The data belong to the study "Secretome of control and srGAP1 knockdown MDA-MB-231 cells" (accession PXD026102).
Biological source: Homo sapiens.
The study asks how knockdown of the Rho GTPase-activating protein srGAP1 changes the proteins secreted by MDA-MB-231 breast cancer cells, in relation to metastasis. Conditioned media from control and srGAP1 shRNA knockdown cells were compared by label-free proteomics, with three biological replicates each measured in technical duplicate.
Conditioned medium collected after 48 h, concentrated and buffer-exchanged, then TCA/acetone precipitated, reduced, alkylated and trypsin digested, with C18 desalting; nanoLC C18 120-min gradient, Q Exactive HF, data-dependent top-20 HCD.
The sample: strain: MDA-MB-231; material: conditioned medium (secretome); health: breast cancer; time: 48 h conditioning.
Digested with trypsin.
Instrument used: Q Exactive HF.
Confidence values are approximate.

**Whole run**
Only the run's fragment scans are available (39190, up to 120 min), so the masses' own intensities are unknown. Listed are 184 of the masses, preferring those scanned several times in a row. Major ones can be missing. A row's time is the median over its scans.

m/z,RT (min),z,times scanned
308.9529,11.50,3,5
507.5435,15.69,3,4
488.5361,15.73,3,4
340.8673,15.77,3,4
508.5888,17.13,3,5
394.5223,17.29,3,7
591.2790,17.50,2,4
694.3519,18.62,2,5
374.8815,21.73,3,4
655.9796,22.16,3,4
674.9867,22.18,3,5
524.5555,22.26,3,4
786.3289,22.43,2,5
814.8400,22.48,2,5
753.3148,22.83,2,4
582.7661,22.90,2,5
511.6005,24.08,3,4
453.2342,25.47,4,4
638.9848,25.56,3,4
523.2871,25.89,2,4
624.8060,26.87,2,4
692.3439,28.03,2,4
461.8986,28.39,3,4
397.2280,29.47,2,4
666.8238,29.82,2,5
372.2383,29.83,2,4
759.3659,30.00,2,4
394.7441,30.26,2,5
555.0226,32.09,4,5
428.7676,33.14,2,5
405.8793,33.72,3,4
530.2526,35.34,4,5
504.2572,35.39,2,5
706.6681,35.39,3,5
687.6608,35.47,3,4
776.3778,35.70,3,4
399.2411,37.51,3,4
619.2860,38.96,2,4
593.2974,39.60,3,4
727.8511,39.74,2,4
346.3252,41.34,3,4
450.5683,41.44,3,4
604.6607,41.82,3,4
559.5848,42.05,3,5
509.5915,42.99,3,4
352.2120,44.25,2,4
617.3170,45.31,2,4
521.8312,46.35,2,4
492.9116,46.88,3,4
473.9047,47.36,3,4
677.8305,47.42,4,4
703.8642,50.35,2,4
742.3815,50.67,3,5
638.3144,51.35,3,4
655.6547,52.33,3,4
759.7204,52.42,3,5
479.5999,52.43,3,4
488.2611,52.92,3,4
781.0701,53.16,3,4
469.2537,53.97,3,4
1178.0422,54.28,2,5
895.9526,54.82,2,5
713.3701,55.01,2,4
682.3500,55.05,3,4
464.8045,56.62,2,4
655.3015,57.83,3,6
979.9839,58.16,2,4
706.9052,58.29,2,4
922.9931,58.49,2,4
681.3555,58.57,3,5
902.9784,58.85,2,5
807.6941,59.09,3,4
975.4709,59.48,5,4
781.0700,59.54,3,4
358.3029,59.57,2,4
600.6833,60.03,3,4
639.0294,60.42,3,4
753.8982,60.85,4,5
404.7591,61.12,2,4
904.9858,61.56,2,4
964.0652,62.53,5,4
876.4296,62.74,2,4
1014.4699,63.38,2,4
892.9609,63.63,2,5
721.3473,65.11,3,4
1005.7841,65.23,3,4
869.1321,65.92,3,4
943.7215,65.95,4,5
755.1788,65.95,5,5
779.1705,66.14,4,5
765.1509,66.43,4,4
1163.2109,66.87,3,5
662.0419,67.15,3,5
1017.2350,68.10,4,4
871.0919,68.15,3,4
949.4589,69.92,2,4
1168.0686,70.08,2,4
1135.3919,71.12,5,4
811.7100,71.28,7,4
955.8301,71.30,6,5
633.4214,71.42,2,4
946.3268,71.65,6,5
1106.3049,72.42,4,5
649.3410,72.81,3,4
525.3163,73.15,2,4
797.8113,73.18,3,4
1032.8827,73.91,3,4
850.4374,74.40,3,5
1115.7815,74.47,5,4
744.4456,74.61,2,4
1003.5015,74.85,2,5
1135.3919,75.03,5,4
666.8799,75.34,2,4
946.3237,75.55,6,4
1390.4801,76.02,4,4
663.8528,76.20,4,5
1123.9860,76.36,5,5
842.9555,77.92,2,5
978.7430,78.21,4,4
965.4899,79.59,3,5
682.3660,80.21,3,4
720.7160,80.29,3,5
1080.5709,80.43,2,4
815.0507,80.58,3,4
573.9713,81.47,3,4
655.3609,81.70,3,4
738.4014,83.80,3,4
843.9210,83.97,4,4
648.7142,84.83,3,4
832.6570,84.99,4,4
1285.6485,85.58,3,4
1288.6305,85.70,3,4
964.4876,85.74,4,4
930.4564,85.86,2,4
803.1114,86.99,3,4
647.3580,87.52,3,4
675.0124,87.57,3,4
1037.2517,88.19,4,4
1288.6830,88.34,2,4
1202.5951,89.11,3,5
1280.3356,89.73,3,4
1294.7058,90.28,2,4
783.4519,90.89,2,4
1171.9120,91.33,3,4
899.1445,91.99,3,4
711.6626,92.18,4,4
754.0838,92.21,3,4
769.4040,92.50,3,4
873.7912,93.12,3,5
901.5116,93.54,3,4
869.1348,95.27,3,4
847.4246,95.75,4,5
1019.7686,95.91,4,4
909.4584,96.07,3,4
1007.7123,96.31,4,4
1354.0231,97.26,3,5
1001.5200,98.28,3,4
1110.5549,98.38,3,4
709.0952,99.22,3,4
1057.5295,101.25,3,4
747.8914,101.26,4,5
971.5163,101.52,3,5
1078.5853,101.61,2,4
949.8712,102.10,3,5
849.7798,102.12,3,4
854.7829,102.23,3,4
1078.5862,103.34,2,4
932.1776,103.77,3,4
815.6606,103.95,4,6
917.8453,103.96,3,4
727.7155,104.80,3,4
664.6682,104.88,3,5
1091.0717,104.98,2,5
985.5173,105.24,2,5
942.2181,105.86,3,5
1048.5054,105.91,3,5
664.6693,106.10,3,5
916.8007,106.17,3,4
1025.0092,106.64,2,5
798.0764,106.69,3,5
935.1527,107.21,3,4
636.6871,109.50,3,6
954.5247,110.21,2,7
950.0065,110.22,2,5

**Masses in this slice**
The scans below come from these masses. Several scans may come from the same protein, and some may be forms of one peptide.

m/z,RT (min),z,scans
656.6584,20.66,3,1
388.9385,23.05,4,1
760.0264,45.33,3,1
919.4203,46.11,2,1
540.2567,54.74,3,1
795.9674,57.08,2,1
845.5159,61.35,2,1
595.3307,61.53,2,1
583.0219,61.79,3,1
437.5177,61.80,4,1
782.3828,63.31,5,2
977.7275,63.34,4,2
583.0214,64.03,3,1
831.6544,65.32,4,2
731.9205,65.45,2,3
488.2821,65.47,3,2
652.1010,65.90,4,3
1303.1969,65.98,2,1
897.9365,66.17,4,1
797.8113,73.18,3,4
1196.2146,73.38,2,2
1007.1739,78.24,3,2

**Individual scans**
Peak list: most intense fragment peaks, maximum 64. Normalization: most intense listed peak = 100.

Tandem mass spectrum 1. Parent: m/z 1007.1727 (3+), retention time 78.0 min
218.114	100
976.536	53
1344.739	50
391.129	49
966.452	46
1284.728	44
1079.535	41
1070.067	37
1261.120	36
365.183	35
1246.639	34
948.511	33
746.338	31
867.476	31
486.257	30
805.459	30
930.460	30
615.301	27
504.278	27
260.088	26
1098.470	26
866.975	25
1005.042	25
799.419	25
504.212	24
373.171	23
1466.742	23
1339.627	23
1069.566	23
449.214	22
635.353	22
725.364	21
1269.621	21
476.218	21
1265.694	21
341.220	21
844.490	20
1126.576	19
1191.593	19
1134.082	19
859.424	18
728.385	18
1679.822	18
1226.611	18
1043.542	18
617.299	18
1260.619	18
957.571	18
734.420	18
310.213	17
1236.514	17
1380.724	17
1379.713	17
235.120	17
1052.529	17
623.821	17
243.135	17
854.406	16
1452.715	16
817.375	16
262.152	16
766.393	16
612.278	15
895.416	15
Ion assignments:
218.114	y2
391.129	b4
1284.728	b12
1070.067	b19^2+ isotope
365.183	y3
948.511	b17^2+
746.338	b7
867.476	b16^2+ isotope
930.460	b9
260.088	internal SGD
866.975	b16^2+
1005.042	b18^2+
504.212	b5
373.171	internal SGDL
1069.566	b19^2+
449.214	internal PHVD
725.364	internal PHVDYI
1269.621	b23-18^2+
476.218	a5
1191.593	b21^2+
1134.082	b20^2+
859.424	b8
1226.611	b22-17^2+
1043.542	b10
617.299	b6
612.278	internal PHVDY
Best hit: MSGDLLELALKLPHVDYIEEDSSVFAQ - 99%
From: Proprotein convertase subtilisin/kexin type 9 (PCSK9, Q8NBP7)

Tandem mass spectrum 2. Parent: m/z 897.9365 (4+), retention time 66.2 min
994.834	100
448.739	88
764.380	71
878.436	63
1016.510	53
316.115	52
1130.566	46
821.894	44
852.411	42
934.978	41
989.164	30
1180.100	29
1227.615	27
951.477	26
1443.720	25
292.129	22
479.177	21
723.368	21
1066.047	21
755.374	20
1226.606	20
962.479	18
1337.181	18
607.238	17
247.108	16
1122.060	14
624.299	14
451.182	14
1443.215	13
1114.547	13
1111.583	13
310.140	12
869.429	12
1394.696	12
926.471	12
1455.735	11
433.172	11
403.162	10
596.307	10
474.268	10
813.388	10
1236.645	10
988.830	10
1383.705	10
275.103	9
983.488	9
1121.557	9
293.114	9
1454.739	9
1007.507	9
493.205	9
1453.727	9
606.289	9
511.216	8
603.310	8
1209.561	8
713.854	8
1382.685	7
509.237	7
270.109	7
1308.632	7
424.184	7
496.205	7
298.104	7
Ion assignments:
994.834	y27^3+
448.739	y7^2+
764.380	y13^2+
878.436	y15^2+
1016.510	y17^2+
316.115	b3
1130.566	y19^2+
821.894	y14^2+
934.978	y16^2+
1180.100	y20^2+
1443.720	y26^2+ isotope
292.129	internal YQ
479.177	b4
1066.047	y18^2+
755.374	y13-18^2+
962.479	y26^3+
1337.181	y24^2+
607.238	b5
1122.060	y19-17^2+
451.182	a4
1443.215	y26^2+
310.140	internal PPD
869.429	y15-18^2+
1394.696	y25^2+
926.471	y16-17^2+
474.268	y4
813.388	y14-17^2+
1236.645	y21^2+
275.103	internal EY-18
1121.557	y19-18^2+
293.114	internal EY
1007.507	y17-18^2+
511.216	internal PPDGGS
603.310	y5
1209.561	y10-17
713.854	y12^2+
270.109	internal PDG
424.184	internal PPDGG
298.104	b3-18
Best hit: ADEYQPPDGGSLVEVYLLDTSIQSDHREIEGR - 99%
From: Proprotein convertase subtilisin/kexin type 9 (PCSK9, Q8NBP7)

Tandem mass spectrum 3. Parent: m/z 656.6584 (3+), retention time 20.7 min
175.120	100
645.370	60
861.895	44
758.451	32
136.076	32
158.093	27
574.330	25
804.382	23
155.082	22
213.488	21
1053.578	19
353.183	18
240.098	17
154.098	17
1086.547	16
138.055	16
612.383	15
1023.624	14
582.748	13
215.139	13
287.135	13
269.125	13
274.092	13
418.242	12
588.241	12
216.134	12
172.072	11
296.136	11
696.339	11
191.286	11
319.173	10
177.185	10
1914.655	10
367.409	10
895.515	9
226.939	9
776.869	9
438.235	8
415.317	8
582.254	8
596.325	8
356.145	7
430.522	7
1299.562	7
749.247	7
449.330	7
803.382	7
Ion assignments:
175.120	y1
645.370	y7
758.451	y8
158.093	y1-17
574.330	y6
1053.578	y11
287.135	b3
269.125	b3-18
418.242	y4
216.134	internal SK
296.136	internal HGT
319.173	y3
895.515	y9
776.869	y15^2+
Best hit: QASKC(+57.02)DSHGTHLAGVVSGR at M+1 - 99%
From: Proprotein convertase subtilisin/kexin type 9 (PCSK9, Q8NBP7)

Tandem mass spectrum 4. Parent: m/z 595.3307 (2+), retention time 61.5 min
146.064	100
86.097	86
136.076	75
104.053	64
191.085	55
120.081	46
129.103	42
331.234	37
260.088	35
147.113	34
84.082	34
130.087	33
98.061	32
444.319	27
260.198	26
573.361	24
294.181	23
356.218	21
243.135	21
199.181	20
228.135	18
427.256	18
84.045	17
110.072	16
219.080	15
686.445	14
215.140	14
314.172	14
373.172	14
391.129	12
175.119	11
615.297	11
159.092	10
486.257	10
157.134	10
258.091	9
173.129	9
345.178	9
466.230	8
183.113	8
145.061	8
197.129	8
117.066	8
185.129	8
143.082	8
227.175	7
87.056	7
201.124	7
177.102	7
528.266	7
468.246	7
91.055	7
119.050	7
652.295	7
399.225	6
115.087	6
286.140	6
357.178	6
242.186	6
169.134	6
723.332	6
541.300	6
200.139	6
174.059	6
Ion assignments:
86.097	immonium L/I
104.053	immonium M
191.085	a2
129.103	y1-18
331.234	y3
260.088	internal SGD
147.113	y1
84.082	immonium K-17
130.087	y1-17
444.319	y4
260.198	y2
573.361	y5
356.218	internal LLE
427.256	internal LELA
84.045	immonium E-18
219.080	b2
686.445	y6
314.172	internal ELA
373.172	internal SGDL
391.129	b4
258.091	b3-18
399.225	internal GDLL
286.140	internal GDL
242.186	y2-18
Best hit: MSGDLLELALK - 99%
From: Proprotein convertase subtilisin/kexin type 9 (PCSK9, Q8NBP7)

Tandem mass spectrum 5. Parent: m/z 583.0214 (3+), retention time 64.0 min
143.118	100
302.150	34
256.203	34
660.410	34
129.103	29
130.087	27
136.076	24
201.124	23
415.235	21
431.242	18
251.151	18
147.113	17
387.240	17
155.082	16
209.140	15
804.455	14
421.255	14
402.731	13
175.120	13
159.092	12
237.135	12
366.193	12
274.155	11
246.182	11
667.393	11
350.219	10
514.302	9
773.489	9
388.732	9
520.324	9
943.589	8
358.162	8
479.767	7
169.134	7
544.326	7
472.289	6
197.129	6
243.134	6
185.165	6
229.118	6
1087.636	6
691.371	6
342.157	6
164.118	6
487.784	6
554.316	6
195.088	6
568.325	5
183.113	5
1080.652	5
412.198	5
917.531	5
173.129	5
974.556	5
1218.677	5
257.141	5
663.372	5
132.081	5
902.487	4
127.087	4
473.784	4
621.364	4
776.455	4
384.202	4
Ion assignments:
302.150	internal PGF
660.410	y6
129.103	y1-18
130.087	y1-17
415.235	internal LPGF
431.242	b7^2+
147.113	y1
804.455	b6
421.255	b3
402.731	b6^2+
246.182	y2
667.393	b5
514.302	internal PGFLV
773.489	y7
520.324	b4
943.589	y9
544.326	b9^2+
1087.636	b9
342.157	internal FHG
487.784	b8^2+
1080.652	y10
974.556	b8
621.364	b11^2+
776.455	a6
384.202	internal VFH
Best hit: ILH(+57.02)VFHGLLPGFLVK - 40% or (+57.02)-ILHVFHGLLPGFLVK - 30%
The fragments leave the site open.
From: Proprotein convertase subtilisin/kexin type 9 (PCSK9, Q8NBP7), if the peptide is right

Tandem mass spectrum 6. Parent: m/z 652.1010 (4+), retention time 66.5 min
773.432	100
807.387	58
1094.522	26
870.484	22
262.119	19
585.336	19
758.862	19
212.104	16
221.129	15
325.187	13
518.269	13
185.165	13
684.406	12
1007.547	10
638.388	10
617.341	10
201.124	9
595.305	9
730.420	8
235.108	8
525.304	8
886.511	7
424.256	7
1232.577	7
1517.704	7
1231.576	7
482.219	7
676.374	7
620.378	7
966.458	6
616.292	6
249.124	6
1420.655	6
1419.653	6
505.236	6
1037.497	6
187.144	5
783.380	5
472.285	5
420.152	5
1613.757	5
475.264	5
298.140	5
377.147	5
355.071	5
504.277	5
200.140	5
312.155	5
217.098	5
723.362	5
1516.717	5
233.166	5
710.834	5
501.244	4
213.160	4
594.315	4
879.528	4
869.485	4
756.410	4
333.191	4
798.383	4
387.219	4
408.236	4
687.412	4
Ion assignments:
807.387	y14^2+
1094.522	y9
758.862	y13^2+
325.187	internal PNL
185.165	a2
638.388	b6
595.305	y4
525.304	b5
424.256	internal PNLV
1232.577	y10 isotope
1231.576	y10
482.219	y3
620.378	b6-18
966.458	y7
616.292	y10^2+
1420.655	y12 isotope
1419.653	y12
1037.497	y8
1613.757	y14
723.362	y5
1516.717	y13
213.160	b2
879.528	b9
798.383	y14-18^2+
Best hit: VLTPNLVAALPPSTHGAGWQLFC(+57.02)R - 99%
From: Proprotein convertase subtilisin/kexin type 9 (PCSK9, Q8NBP7)

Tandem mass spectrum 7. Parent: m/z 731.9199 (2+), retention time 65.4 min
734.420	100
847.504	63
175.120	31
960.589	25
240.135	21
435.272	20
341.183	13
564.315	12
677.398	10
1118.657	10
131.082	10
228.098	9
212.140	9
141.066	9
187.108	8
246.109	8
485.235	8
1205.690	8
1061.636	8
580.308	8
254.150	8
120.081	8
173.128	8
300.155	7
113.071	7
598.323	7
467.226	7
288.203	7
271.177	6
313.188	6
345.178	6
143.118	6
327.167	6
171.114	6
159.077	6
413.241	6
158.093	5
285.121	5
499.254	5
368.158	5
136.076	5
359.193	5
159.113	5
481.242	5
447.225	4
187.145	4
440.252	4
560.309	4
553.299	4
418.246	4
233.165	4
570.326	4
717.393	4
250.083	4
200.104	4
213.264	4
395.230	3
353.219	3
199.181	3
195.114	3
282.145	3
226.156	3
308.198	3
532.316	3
Ion assignments:
734.420	y6
847.504	y7
175.120	y1
960.589	y8
240.135	b3-18
435.272	y3
564.315	y4
677.398	y5
1118.657	y10
131.082	a2
228.098	internal SGT-18
141.066	b2-18
187.108	internal VS
246.109	internal SGT
485.235	b6-18
1205.690	y11
1061.636	y9
120.081	immonium F
300.155	internal GLE
598.323	b7-18
288.203	y2
271.177	y2-17
345.178	b4
143.118	internal IG-28
327.167	b4-18
171.114	internal IG
159.077	b2
413.241	internal IGLE
158.093	y1-17
359.193	internal SGTL
159.113	internal VS-28
447.225	internal GLEF
418.246	y3-17
717.393	y6-17
282.145	internal GLE-18
Best hit: GTVSGTLIGLEFIR - 99%
From: Proprotein convertase subtilisin/kexin type 9 (PCSK9, Q8NBP7)

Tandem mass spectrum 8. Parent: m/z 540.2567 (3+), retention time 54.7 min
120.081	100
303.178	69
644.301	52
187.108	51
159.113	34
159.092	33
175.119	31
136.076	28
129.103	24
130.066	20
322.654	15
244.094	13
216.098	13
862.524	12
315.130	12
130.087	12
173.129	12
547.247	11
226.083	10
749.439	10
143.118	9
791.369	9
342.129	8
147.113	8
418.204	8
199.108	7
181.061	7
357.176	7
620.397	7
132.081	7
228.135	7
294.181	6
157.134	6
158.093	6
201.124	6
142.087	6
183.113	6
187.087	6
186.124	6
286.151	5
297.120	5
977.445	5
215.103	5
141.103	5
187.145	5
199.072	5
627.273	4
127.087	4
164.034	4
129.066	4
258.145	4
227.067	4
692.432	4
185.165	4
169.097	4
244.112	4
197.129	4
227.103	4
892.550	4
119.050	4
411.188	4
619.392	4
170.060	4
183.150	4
Ion assignments:
120.081	immonium F
303.178	y2
644.301	y5
187.108	a2
159.092	immonium W
175.119	y1
322.654	y5^2+
244.094	internal NE
216.098	internal NE-28
315.130	internal NEA
547.247	y4
226.083	internal NE-18
791.369	y6
342.129	internal PED
418.204	y3
199.108	internal PE-28
357.176	internal INE
228.135	internal IN
158.093	y1-17
286.151	y2-17
297.120	internal NEA-18
977.445	y7
215.103	b2
627.273	y5-17
227.103	internal PE
Best hit: DVINEAWFPEDQR - 99%
From: Proprotein convertase subtilisin/kexin type 9 (PCSK9, Q8NBP7)

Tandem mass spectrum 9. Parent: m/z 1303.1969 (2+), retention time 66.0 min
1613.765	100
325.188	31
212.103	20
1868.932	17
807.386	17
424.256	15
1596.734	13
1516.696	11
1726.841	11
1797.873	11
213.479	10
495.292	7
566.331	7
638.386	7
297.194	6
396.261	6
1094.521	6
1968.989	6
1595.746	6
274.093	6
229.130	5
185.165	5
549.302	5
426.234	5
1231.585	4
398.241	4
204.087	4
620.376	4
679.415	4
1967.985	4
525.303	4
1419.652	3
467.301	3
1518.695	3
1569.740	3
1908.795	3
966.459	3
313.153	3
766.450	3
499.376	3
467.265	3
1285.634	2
Same neutral mass as scan 6, at another charge. Recurring here: scan 6's b6, y7, y9, y10, y12, y13, y14 and y14^2+.
Ion assignments:
1613.765	y14
325.188	internal PNL
212.103	internal PN
1868.932	y17
807.386	y14^2+
424.256	internal PNLV
1596.734	y14-17
1516.696	y13
1726.841	y15
1797.873	y16
495.292	internal PNLVA
566.331	internal PNLVAA
638.386	b6
1094.521	y9
1968.989	y18 isotope
1595.746	y14-18
185.165	a2
426.234	internal LTPN
1231.585	y10
398.241	internal NLVA
620.376	b6-18
1967.985	y18
525.303	b5
1419.652	y12
966.459	y7
Best hit: VLTPNLVAALPPSTHGAGWQLFC(+57.02)R - 90%
From: Proprotein convertase subtilisin/kexin type 9 (PCSK9, Q8NBP7)

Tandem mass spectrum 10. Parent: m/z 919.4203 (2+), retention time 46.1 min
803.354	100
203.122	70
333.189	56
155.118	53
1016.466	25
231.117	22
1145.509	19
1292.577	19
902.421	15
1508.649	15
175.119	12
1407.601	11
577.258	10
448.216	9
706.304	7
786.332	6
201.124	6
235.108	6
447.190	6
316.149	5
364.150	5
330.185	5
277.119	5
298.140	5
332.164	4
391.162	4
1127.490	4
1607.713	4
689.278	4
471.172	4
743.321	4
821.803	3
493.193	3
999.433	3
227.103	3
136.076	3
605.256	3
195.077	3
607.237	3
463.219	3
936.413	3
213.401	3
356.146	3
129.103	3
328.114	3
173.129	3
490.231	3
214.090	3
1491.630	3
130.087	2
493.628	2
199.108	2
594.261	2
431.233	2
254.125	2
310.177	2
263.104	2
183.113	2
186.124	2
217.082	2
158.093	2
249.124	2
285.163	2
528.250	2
Ion assignments:
803.354	y7
203.122	a2
333.189	y3
1016.466	y9
231.117	b2
1145.509	y10
1292.577	y11
902.421	y8
1508.649	y13
175.119	y1
1407.601	y12
577.258	y5
448.216	y4
706.304	y6
786.332	y7-17
201.124	internal VT
235.108	internal DF-28
447.190	internal MVTD
316.149	internal VTD
364.150	internal TDF
330.185	b3
277.119	internal FE
298.140	internal VTD-18
332.164	internal MVT
391.162	internal FEN
1127.490	y10-18
1607.713	y14
689.278	y6-17
471.172	internal PEED
493.193	internal TDFE
999.433	y9-17
227.103	internal PE
463.219	internal VTDF
936.413	b8
356.146	internal PEE
173.129	internal VT-28
490.231	internal FENV
1491.630	y13-17
199.108	internal PE-28
431.233	b4
263.104	internal DF
183.113	internal VT-18
217.082	internal TD
158.093	y1-17
249.124	internal FE-28
528.250	b5-18
Best hit: VMVTDFENVPEEDGTR - 99%
From: Proprotein convertase subtilisin/kexin type 9 (PCSK9, Q8NBP7)

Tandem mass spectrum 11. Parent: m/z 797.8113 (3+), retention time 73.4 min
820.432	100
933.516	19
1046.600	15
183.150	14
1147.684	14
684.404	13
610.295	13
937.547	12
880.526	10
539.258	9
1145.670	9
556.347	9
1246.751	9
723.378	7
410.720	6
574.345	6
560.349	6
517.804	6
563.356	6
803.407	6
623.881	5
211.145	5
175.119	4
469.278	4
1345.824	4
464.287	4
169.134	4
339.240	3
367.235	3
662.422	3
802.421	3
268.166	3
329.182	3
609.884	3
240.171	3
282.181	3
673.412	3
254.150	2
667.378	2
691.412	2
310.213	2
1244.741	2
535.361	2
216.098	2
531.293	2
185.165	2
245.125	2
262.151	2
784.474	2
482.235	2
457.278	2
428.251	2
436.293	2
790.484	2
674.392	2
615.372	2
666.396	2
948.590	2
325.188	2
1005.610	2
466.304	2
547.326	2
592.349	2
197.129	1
Ion assignments:
820.432	y8
933.516	y9
1046.600	y10
183.150	internal PL-28
1147.684	b11
684.404	b6
610.295	y6
937.547	b9
880.526	b8
539.258	y5
1145.670	y11
556.347	b5
1246.751	b12
723.378	y7
410.720	y8^2+
574.345	b11^2+
517.804	b10^2+
563.356	internal PVGPLV
803.407	y8-17
623.881	b12^2+
211.145	internal PL
175.119	y1
469.278	b9^2+
1345.824	b13
464.287	internal PVGPL
169.134	internal PV-28
367.235	internal VGPL
802.421	y8-18
268.166	internal GPL
329.182	internal SQL
282.181	internal PLA
673.412	b13^2+
254.150	internal PVG
667.378	b6-17
310.213	internal PLV
1244.741	y12
216.098	internal SQ
245.125	y2-17
262.151	y2
482.235	y4
457.278	b4
428.251	internal SQLV
615.372	b12-17^2+
666.396	b6-18
325.188	internal VQP
197.129	internal PV
Best hit: KSQLVQPVGPLVVLLPLAGGYSR - 99%
From: Proprotein convertase subtilisin/kexin type 9 (PCSK9, Q8NBP7)

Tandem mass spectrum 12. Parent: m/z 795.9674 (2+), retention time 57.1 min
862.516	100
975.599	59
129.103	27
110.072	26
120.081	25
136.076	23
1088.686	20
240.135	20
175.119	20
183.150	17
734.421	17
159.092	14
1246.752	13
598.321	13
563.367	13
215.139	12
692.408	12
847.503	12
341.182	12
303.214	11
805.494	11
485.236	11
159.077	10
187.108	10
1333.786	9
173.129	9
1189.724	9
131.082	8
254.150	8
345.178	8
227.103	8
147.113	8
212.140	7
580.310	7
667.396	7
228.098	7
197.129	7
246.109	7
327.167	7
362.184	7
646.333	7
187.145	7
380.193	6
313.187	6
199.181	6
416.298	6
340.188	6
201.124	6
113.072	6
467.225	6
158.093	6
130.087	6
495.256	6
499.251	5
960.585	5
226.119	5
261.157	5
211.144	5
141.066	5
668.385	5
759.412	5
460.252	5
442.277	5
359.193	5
Compared with scan 7, this peptide measures about 128.10 Da heavier. The peaks in common include that scan's b2 and b4. Moved by the same mass: that scan's y1 to 303.214 (y2 here), y2 to 416.298 (y3 here), y3 to 563.367 (y4 here), y4 to 692.408 (y5 here), y5 to 805.494 (y6 here).
Ion assignments:
862.516	y7
975.599	y8
129.103	y1-18
120.081	immonium F
1088.686	y9
240.135	b3-18
1246.752	y11
598.321	b7-18
563.367	y4
215.139	internal TL
692.408	y5
303.214	y2
805.494	y6
485.236	b6-18
159.077	b2
187.108	internal VS
1333.786	y12
173.129	internal TV-28
1189.724	y10
131.082	a2
345.178	b4
147.113	y1
667.396	y12^2+
228.098	internal SGT-18
197.129	internal TL-18
246.109	internal SGT
327.167	b4-18
187.145	internal TL-28
416.298	y3
201.124	internal TV
130.087	y1-17
141.066	b2-18
359.193	internal SGTL
Best hit: GTVSGTLIGLEFIRK - 99%
From: Proprotein convertase subtilisin/kexin type 9 (PCSK9, Q8NBP7)

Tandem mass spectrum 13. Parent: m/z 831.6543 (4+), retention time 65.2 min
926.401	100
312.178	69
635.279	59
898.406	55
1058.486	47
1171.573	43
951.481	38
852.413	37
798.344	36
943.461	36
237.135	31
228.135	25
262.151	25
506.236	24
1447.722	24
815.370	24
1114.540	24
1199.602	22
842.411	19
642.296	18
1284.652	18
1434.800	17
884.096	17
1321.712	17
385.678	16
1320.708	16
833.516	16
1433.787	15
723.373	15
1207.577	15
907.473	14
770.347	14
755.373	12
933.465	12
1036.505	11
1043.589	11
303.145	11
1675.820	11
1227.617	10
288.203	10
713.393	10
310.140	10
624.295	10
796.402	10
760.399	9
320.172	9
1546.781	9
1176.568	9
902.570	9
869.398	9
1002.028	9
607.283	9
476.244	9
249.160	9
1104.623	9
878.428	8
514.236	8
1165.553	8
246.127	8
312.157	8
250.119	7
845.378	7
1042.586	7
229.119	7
Ion assignments:
926.401	b7
312.178	y2
635.279	b5
898.406	a7
1058.486	y9
1171.573	y10
798.344	b6
943.461	y8
506.236	b4
1447.722	y12
1199.602	y22^2+
842.411	y7
642.296	y5
1284.652	y11
770.347	a6
755.373	y6
1036.505	y19-17^2+
303.145	b2-17
1675.820	y14
310.140	internal PPD
320.172	b2
1546.781	y13
607.283	a5
514.236	y4
229.119	internal VE
Best hit: YRADEYQPPDGGSLVEVYLLDTSIQSDHR - 99%
From: Proprotein convertase subtilisin/kexin type 9 (PCSK9, Q8NBP7)

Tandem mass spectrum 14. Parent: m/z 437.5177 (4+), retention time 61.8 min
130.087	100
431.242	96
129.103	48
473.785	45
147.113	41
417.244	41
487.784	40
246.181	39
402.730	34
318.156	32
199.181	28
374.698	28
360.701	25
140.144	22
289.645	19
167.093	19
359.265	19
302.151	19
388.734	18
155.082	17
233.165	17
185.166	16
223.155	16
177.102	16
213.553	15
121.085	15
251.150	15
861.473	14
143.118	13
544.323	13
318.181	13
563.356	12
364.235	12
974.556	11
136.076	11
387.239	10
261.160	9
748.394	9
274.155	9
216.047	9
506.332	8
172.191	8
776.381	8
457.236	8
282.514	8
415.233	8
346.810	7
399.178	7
Ion assignments:
130.087	y1-17
431.242	b7^2+
129.103	y1-18
147.113	y1
487.784	b8^2+
246.181	y2
402.730	b6^2+
199.181	a2
359.265	y3
302.151	internal PGF
155.082	internal PG
233.165	internal FL-28
223.155	internal LH-28
251.150	internal LH
861.473	b7
544.323	b9^2+
318.181	internal GFL
563.356	y5
364.235	b3
974.556	b8
261.160	internal FL
506.332	y4
415.233	internal LPGF
399.178	internal FH(+57.02)G
Best hit: ILHVFH(+57.02)GLLPGFLVK - 60% or (+57.02)-ILHVFHGLLPGFLVK - 5% or ILH(+57.02)VFHGLLPGFLVK - 5%
The fragments leave the site open.
From: Proprotein convertase subtilisin/kexin type 9 (PCSK9, Q8NBP7), if the peptide is right

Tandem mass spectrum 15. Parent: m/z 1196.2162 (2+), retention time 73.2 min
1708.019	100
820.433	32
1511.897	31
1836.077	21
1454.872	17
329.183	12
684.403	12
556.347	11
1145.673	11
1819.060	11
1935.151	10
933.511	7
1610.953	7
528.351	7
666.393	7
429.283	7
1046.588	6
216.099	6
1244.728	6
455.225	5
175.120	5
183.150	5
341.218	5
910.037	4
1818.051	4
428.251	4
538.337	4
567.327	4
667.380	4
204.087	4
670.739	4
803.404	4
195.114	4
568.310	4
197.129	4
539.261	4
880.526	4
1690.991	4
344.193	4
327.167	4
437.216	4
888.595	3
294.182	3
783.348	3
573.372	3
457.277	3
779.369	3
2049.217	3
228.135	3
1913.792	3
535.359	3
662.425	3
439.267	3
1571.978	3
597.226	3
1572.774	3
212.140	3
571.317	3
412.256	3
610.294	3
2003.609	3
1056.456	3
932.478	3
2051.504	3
Same neutral mass as scan 11, in a different charge state and at about the same time. Recurring here: that scan's y1, y5, y6, y8, y9, y10, y11 and y12.
Ion assignments:
1708.019	y17
820.433	y8
1511.897	y15
1836.077	y18
1454.872	y14
329.183	internal SQL
684.403	b6
556.347	b5
1145.673	y11
1819.060	y18-17
1935.151	y19
933.511	y9
1610.953	y16
528.351	a5
666.393	b6-18
429.283	a4
1046.588	y10
216.099	internal SQ
1244.728	y12
175.120	y1
341.218	internal QLV
910.037	y18-17^2+
1818.051	y18-18
428.251	internal SQLV
538.337	b5-18
667.380	b6-17
803.404	y8-17
197.129	internal PV
539.261	y5
880.526	b8
1690.991	y17-17
344.193	b3
327.167	b3-17
457.277	b4
228.135	internal VQ
439.267	b4-18
1571.978	b15
610.294	y6
Best hit: KSQLVQPVGPLVVLLPLAGGYSR - 99%
From: Proprotein convertase subtilisin/kexin type 9 (PCSK9, Q8NBP7)

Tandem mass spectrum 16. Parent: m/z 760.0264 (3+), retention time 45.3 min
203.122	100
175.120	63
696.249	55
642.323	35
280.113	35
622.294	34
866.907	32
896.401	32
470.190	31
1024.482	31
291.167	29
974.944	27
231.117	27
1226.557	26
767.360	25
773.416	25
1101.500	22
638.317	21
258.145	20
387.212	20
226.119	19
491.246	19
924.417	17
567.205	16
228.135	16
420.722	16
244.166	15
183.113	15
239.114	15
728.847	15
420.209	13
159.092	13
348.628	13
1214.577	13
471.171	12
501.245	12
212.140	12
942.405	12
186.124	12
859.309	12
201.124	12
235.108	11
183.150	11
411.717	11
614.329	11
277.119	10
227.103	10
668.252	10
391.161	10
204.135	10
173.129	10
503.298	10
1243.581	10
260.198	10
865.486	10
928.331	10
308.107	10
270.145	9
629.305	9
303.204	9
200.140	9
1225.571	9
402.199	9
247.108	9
Relative to scan 10, this peptide measures about 440.23 Da heavier. The peaks in common include that scan's b2 and y1. Shifted by that mass: scan 10's y3 to 773.416 (y6 here), y7 to 1243.581 (y10 here).
Ion assignments:
203.122	a2
175.120	y1
622.294	y10^2+
866.907	y14^2+
1024.482	y17^2+
974.944	y16^2+
231.117	b2
1226.557	y10-17
773.416	y6
387.212	y6^2+
924.417	y15^2+
728.847	y12^2+
471.171	internal PEED
391.161	internal FEN
1243.581	y10
1225.571	y10-18
Best hit: VMVTDFENVPEEDGTRFHR - 90%
From: Proprotein convertase subtilisin/kexin type 9 (PCSK9, Q8NBP7)

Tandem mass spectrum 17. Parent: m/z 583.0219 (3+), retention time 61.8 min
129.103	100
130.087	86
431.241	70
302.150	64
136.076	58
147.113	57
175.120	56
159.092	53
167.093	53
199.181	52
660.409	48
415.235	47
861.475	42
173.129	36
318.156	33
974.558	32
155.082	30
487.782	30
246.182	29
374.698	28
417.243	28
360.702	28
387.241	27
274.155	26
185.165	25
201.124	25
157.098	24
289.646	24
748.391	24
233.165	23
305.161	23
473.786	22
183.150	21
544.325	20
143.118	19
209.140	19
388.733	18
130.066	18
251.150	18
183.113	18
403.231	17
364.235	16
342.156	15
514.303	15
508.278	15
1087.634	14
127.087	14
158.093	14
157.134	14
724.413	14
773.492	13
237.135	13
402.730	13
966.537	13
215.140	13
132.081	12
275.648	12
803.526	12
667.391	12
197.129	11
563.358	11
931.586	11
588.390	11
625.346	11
Ion assignments:
129.103	y1-18
130.087	y1-17
431.241	b7^2+
302.150	internal PGF
147.113	y1
199.181	a2
660.409	y6
415.235	internal LPGF
861.475	b7
974.558	b8
487.782	b8^2+
246.182	y2
544.325	b9^2+
364.235	b3
514.303	internal PGFLV
1087.634	b9
773.492	y7
402.730	b6^2+
563.358	y5
Best hit: ILHVFH(+57.02)GLLPGFLVK - 40% or ILH(+57.02)VFHGLLPGFLVK - 15%
The fragments leave the site open.
From: Proprotein convertase subtilisin/kexin type 9 (PCSK9, Q8NBP7), if the peptide is right

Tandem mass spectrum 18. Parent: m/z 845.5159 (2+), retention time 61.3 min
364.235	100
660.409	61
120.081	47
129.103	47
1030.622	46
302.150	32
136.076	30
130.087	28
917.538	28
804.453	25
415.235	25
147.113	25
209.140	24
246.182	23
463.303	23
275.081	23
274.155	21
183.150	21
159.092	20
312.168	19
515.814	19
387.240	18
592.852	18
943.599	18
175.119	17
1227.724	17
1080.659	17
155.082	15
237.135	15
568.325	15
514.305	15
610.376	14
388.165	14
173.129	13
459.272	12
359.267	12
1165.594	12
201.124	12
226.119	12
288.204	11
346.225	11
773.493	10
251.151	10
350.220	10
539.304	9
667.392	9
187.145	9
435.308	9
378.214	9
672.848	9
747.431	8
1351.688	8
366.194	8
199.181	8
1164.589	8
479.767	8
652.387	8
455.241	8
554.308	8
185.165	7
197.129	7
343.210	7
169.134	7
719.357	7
Ion assignments:
364.235	b3
660.409	y6
120.081	immonium F
129.103	y1-18
1030.622	b9
302.150	internal PGF
130.087	y1-17
917.538	b8
804.453	b7
415.235	internal LPGF
147.113	y1
209.140	internal HV-28
246.182	y2
463.303	b4
515.814	b9^2+
592.852	b11^2+
943.599	y9
1227.724	y11
1080.659	y10
155.082	internal PG
237.135	internal HV
514.305	internal PGFLV
610.376	b5
459.272	b8^2+
359.267	y3
346.225	b3-18
773.493	y7
251.151	internal LH
350.220	internal LHV
435.308	a4
747.431	b6
199.181	a2
455.241	internal FHGL
Best hit: ILHVFHGLLPGFLVK - 99%
From: Proprotein convertase subtilisin/kexin type 9 (PCSK9, Q8NBP7)

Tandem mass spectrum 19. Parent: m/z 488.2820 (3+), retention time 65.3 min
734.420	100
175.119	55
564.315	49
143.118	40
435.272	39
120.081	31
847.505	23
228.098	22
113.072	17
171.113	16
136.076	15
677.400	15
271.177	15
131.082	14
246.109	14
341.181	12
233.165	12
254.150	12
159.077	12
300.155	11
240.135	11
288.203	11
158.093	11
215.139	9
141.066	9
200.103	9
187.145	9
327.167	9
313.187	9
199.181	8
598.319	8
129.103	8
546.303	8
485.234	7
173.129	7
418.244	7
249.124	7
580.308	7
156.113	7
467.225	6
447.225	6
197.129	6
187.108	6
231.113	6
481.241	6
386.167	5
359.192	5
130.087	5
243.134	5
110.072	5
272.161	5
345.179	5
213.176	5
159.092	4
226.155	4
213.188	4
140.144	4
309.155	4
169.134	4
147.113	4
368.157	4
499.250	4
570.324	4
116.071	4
Same neutral mass as scan 7, at another charge and at about the same time. Shared peaks include scan 7's b4, y1, y2, y3, y4, y5, y6 and y7.
Ion assignments:
734.420	y6
175.119	y1
564.315	y4
143.118	internal IG-28
435.272	y3
120.081	immonium F
847.505	y7
228.098	internal SGT-18
171.113	internal IG
677.400	y5
271.177	y2-17
131.082	a2
246.109	internal SGT
254.150	internal GTL-18
159.077	b2
300.155	internal GLE
240.135	b3-18
288.203	y2
158.093	y1-17
215.139	internal TL
141.066	b2-18
187.145	internal TL-28
327.167	b4-18
598.319	b7-18
546.303	y4-18
485.234	b6-18
418.244	y3-17
447.225	internal GLEF
197.129	internal TL-18
187.108	internal VS
359.192	internal SGTL
243.134	internal LE
272.161	internal GTL
345.179	b4
Best hit: GTVSGTLIGLEFIR - 98%
From: Proprotein convertase subtilisin/kexin type 9 (PCSK9, Q8NBP7)

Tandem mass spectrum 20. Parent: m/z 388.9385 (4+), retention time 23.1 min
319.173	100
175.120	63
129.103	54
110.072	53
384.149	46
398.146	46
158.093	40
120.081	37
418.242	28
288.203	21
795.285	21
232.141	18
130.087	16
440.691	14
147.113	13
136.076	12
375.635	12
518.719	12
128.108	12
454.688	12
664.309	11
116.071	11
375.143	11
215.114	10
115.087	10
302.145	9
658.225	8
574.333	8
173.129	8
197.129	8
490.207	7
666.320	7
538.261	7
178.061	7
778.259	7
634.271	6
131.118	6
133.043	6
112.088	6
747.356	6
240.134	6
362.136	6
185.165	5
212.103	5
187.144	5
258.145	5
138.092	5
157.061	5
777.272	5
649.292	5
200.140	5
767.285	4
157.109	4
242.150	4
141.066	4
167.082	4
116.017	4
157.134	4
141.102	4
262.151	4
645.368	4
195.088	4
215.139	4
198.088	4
Ion assignments:
319.173	y3
175.120	y1
110.072	immonium H
398.146	b7^2+
158.093	y1-17
418.242	y4
795.285	b7
232.141	y2
518.719	b10^2+
454.688	b8^2+
215.114	y2-17
302.145	y3-17
658.225	b6
574.333	y6
490.207	b9^2+
133.043	a1
112.088	immonium R-17
777.272	b7-18
767.285	a7
157.109	y1-18
242.150	internal LAG
645.368	y7
195.088	internal HG
Best hit: C(+57.02)DSHGTHLAGVVSGR - 99%
From: Proprotein convertase subtilisin/kexin type 9 (PCSK9, Q8NBP7)

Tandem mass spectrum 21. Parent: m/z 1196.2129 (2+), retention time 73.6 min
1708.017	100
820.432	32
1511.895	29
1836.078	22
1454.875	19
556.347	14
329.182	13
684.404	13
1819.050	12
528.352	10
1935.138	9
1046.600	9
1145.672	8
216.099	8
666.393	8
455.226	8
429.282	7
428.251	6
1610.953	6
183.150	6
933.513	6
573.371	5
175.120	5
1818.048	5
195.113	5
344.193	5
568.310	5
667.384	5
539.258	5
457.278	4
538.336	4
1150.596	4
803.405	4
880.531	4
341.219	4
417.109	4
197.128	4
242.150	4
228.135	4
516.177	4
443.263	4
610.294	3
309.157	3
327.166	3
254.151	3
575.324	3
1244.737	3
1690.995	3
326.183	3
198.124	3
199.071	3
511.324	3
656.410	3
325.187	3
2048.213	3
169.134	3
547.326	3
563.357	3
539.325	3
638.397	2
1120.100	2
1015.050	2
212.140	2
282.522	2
Same neutral mass as scan 11, in a different charge state and at about the same time. The peaks in common include that scan's y1, y5, y6, y8, y9, y10, y11 and y12.
Ion assignments:
1708.017	y17
820.432	y8
1511.895	y15
1836.078	y18
1454.875	y14
556.347	b5
329.182	internal SQL
684.404	b6
1819.050	y18-17
528.352	a5
1935.138	y19
1046.600	y10
1145.672	y11
216.099	internal SQ
666.393	b6-18
429.282	a4
428.251	internal SQLV
1610.953	y16
933.513	y9
175.120	y1
344.193	b3
667.384	b6-17
539.258	y5
457.278	b4
538.336	b5-18
803.405	y8-17
880.531	b8
341.219	internal QLV
197.128	internal PV
242.150	internal QL
228.135	internal VQ
610.294	y6
327.166	b3-17
254.151	internal PVG
1244.737	y12
1690.995	y17-17
326.183	b3-18
198.124	b2-18
656.410	a6
325.187	internal VQP
2048.213	y20
169.134	internal PV-28
563.357	internal PVGPLV
539.325	b5-17
Best hit: KSQLVQPVGPLVVLLPLAGGYSR - 99%
From: Proprotein convertase subtilisin/kexin type 9 (PCSK9, Q8NBP7)

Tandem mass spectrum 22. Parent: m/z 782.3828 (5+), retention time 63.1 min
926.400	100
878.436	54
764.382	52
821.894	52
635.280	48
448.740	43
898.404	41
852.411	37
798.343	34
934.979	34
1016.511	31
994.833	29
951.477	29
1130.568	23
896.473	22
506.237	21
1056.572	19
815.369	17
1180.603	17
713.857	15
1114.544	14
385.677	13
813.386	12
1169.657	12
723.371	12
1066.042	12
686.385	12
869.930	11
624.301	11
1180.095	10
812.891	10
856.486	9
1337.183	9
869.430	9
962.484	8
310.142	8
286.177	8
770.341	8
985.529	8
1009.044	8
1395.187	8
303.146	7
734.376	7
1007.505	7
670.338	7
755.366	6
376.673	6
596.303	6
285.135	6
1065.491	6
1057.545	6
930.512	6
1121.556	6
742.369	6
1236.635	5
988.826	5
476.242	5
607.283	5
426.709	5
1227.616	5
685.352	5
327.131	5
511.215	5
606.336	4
Against scan 2, the neutral mass is about 319.16 Da heavier. Recurring here: that scan's y17^2+, y18^2+, y19^2+, y20^2+, y21^2+, y24^2+, y26^3+ and y27^3+. Moved by the same mass: scan 2's b3 to 635.280 (b5 here), b4 to 798.343 (b6 here), b5 to 926.400 (b7 here).
Ion assignments:
926.400	b7
878.436	y15^2+
764.382	y13^2+
821.894	y14^2+
635.280	b5
448.740	y7^2+
898.404	a7
798.343	b6
934.979	y16^2+
1016.511	y17^2+
994.833	y27^3+
1130.568	y19^2+
896.473	y7
506.237	b4
1180.603	y20^2+ isotope
713.857	y12^2+
813.386	y14-17^2+
1066.042	y18^2+
869.930	y15-17^2+
1180.095	y20^2+
812.891	y14-18^2+
1337.183	y24^2+
869.430	y15-18^2+
962.484	y26^3+
310.142	internal PPD
303.146	b2-17
1007.505	y17-18^2+
670.338	y11^2+
1121.556	y19-18^2+
1236.635	y21^2+
476.242	y12^3+
607.283	a5
327.131	internal PDGG
511.215	internal PPDGGS
Best hit: YRADEYQPPDGGSLVEVYLLDTSIQSDHREIEGR - 99%
From: Proprotein convertase subtilisin/kexin type 9 (PCSK9, Q8NBP7)

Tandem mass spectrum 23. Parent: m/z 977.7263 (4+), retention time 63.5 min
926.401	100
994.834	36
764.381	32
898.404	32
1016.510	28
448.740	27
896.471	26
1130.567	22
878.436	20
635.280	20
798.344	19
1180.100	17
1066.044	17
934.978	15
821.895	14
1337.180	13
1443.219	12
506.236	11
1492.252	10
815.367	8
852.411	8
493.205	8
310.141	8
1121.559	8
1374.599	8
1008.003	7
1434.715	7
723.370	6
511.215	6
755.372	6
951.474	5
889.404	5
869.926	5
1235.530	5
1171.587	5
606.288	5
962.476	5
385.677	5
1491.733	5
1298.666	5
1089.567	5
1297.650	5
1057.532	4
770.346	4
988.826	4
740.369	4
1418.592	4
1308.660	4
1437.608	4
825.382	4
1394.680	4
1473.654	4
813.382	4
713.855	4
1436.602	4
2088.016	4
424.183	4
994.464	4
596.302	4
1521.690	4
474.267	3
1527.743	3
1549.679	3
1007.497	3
Same neutral mass as scan 22, at another charge and at about the same time. The peaks in common include scan 22's y16^2+, y17^2+, y18^2+, y19^2+, y20^2+, y24^2+, y26^3+ and y27^3+.
Ion assignments:
926.401	b7
994.834	y27^3+
764.381	y13^2+
898.404	a7
1016.510	y17^2+
448.740	y7^2+
896.471	y7
1130.567	y19^2+
878.436	y15^2+
635.280	b5
798.344	b6
1180.100	y20^2+
1066.044	y18^2+
934.978	y16^2+
821.895	y14^2+
1337.180	y24^2+
1443.219	y26^2+
506.236	b4
310.141	internal PPD
1121.559	y19-18^2+
1008.003	y17-17^2+
1434.715	y26-17^2+
511.215	internal PPDGGS
755.372	y13-18^2+
889.404	b16^2+
869.926	y15-17^2+
1235.530	b10
1171.587	y20-17^2+
962.476	y26^3+
1491.733	y27^2+
1057.532	y18-17^2+
770.346	a6
1418.592	b13-18
1308.660	y23^2+
1437.608	b13 isotope
1394.680	y25^2+
813.382	y14-17^2+
713.855	y12^2+
1436.602	b13
424.183	internal PPDGG
994.464	y8-17
474.267	y4
1527.743	y13
1007.497	y17-18^2+
Best hit: YRADEYQPPDGGSLVEVYLLDTSIQSDHREIEGR - 99%
From: Proprotein convertase subtilisin/kexin type 9 (PCSK9, Q8NBP7)

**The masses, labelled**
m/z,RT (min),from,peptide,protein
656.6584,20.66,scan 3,QASKC(+57.02)DSHGTHLAGVVSGR at M+1,PCSK9
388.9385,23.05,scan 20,C(+57.02)DSHGTHLAGVVSGR,PCSK9
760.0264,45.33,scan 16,VMVTDFENVPEEDGTRFHR,PCSK9
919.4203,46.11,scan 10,VMVTDFENVPEEDGTR,PCSK9
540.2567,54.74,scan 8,DVINEAWFPEDQR,PCSK9
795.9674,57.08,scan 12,GTVSGTLIGLEFIRK,PCSK9
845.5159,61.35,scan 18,ILHVFHGLLPGFLVK,PCSK9
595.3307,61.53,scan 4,MSGDLLELALK,PCSK9
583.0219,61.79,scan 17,ILHVFH(+57.02)GLLPGFLVK (only a guess),"PCSK9, if the peptide is right"
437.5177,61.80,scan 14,ILHVFH(+57.02)GLLPGFLVK (uncertain),"PCSK9, if the peptide is right"
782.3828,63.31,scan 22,YRADEYQPPDGGSLVEVYLLDTSIQSDHREIEGR,PCSK9
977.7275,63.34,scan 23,YRADEYQPPDGGSLVEVYLLDTSIQSDHREIEGR,PCSK9
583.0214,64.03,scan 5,ILH(+57.02)VFHGLLPGFLVK (only a guess),"PCSK9, if the peptide is right"
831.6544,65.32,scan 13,YRADEYQPPDGGSLVEVYLLDTSIQSDHR,PCSK9
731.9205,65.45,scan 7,GTVSGTLIGLEFIR,PCSK9
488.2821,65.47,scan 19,GTVSGTLIGLEFIR,PCSK9
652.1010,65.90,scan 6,VLTPNLVAALPPSTHGAGWQLFC(+57.02)R,PCSK9
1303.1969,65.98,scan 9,VLTPNLVAALPPSTHGAGWQLFC(+57.02)R,PCSK9
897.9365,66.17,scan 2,ADEYQPPDGGSLVEVYLLDTSIQSDHREIEGR,PCSK9
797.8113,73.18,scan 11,KSQLVQPVGPLVVLLPLAGGYSR,PCSK9
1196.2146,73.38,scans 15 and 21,KSQLVQPVGPLVVLLPLAGGYSR,PCSK9
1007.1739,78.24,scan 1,MSGDLLELALKLPHVDYIEEDSSVFAQ,PCSK9

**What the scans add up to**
- Scans 1, 2, 3, 4, 6, 7, 8, 9, 10, 11, 12, 13, 15, 16, 18, 19, 20, 21, 22 and 23: 15 peptides of Proprotein convertase subtilisin/kexin type 9 (PCSK9, Q8NBP7). These scans cover residues 111-152, 166-237, 259-295 and 422-458 of its 692 residues. Scans 5, 14 and 17 may belong here too.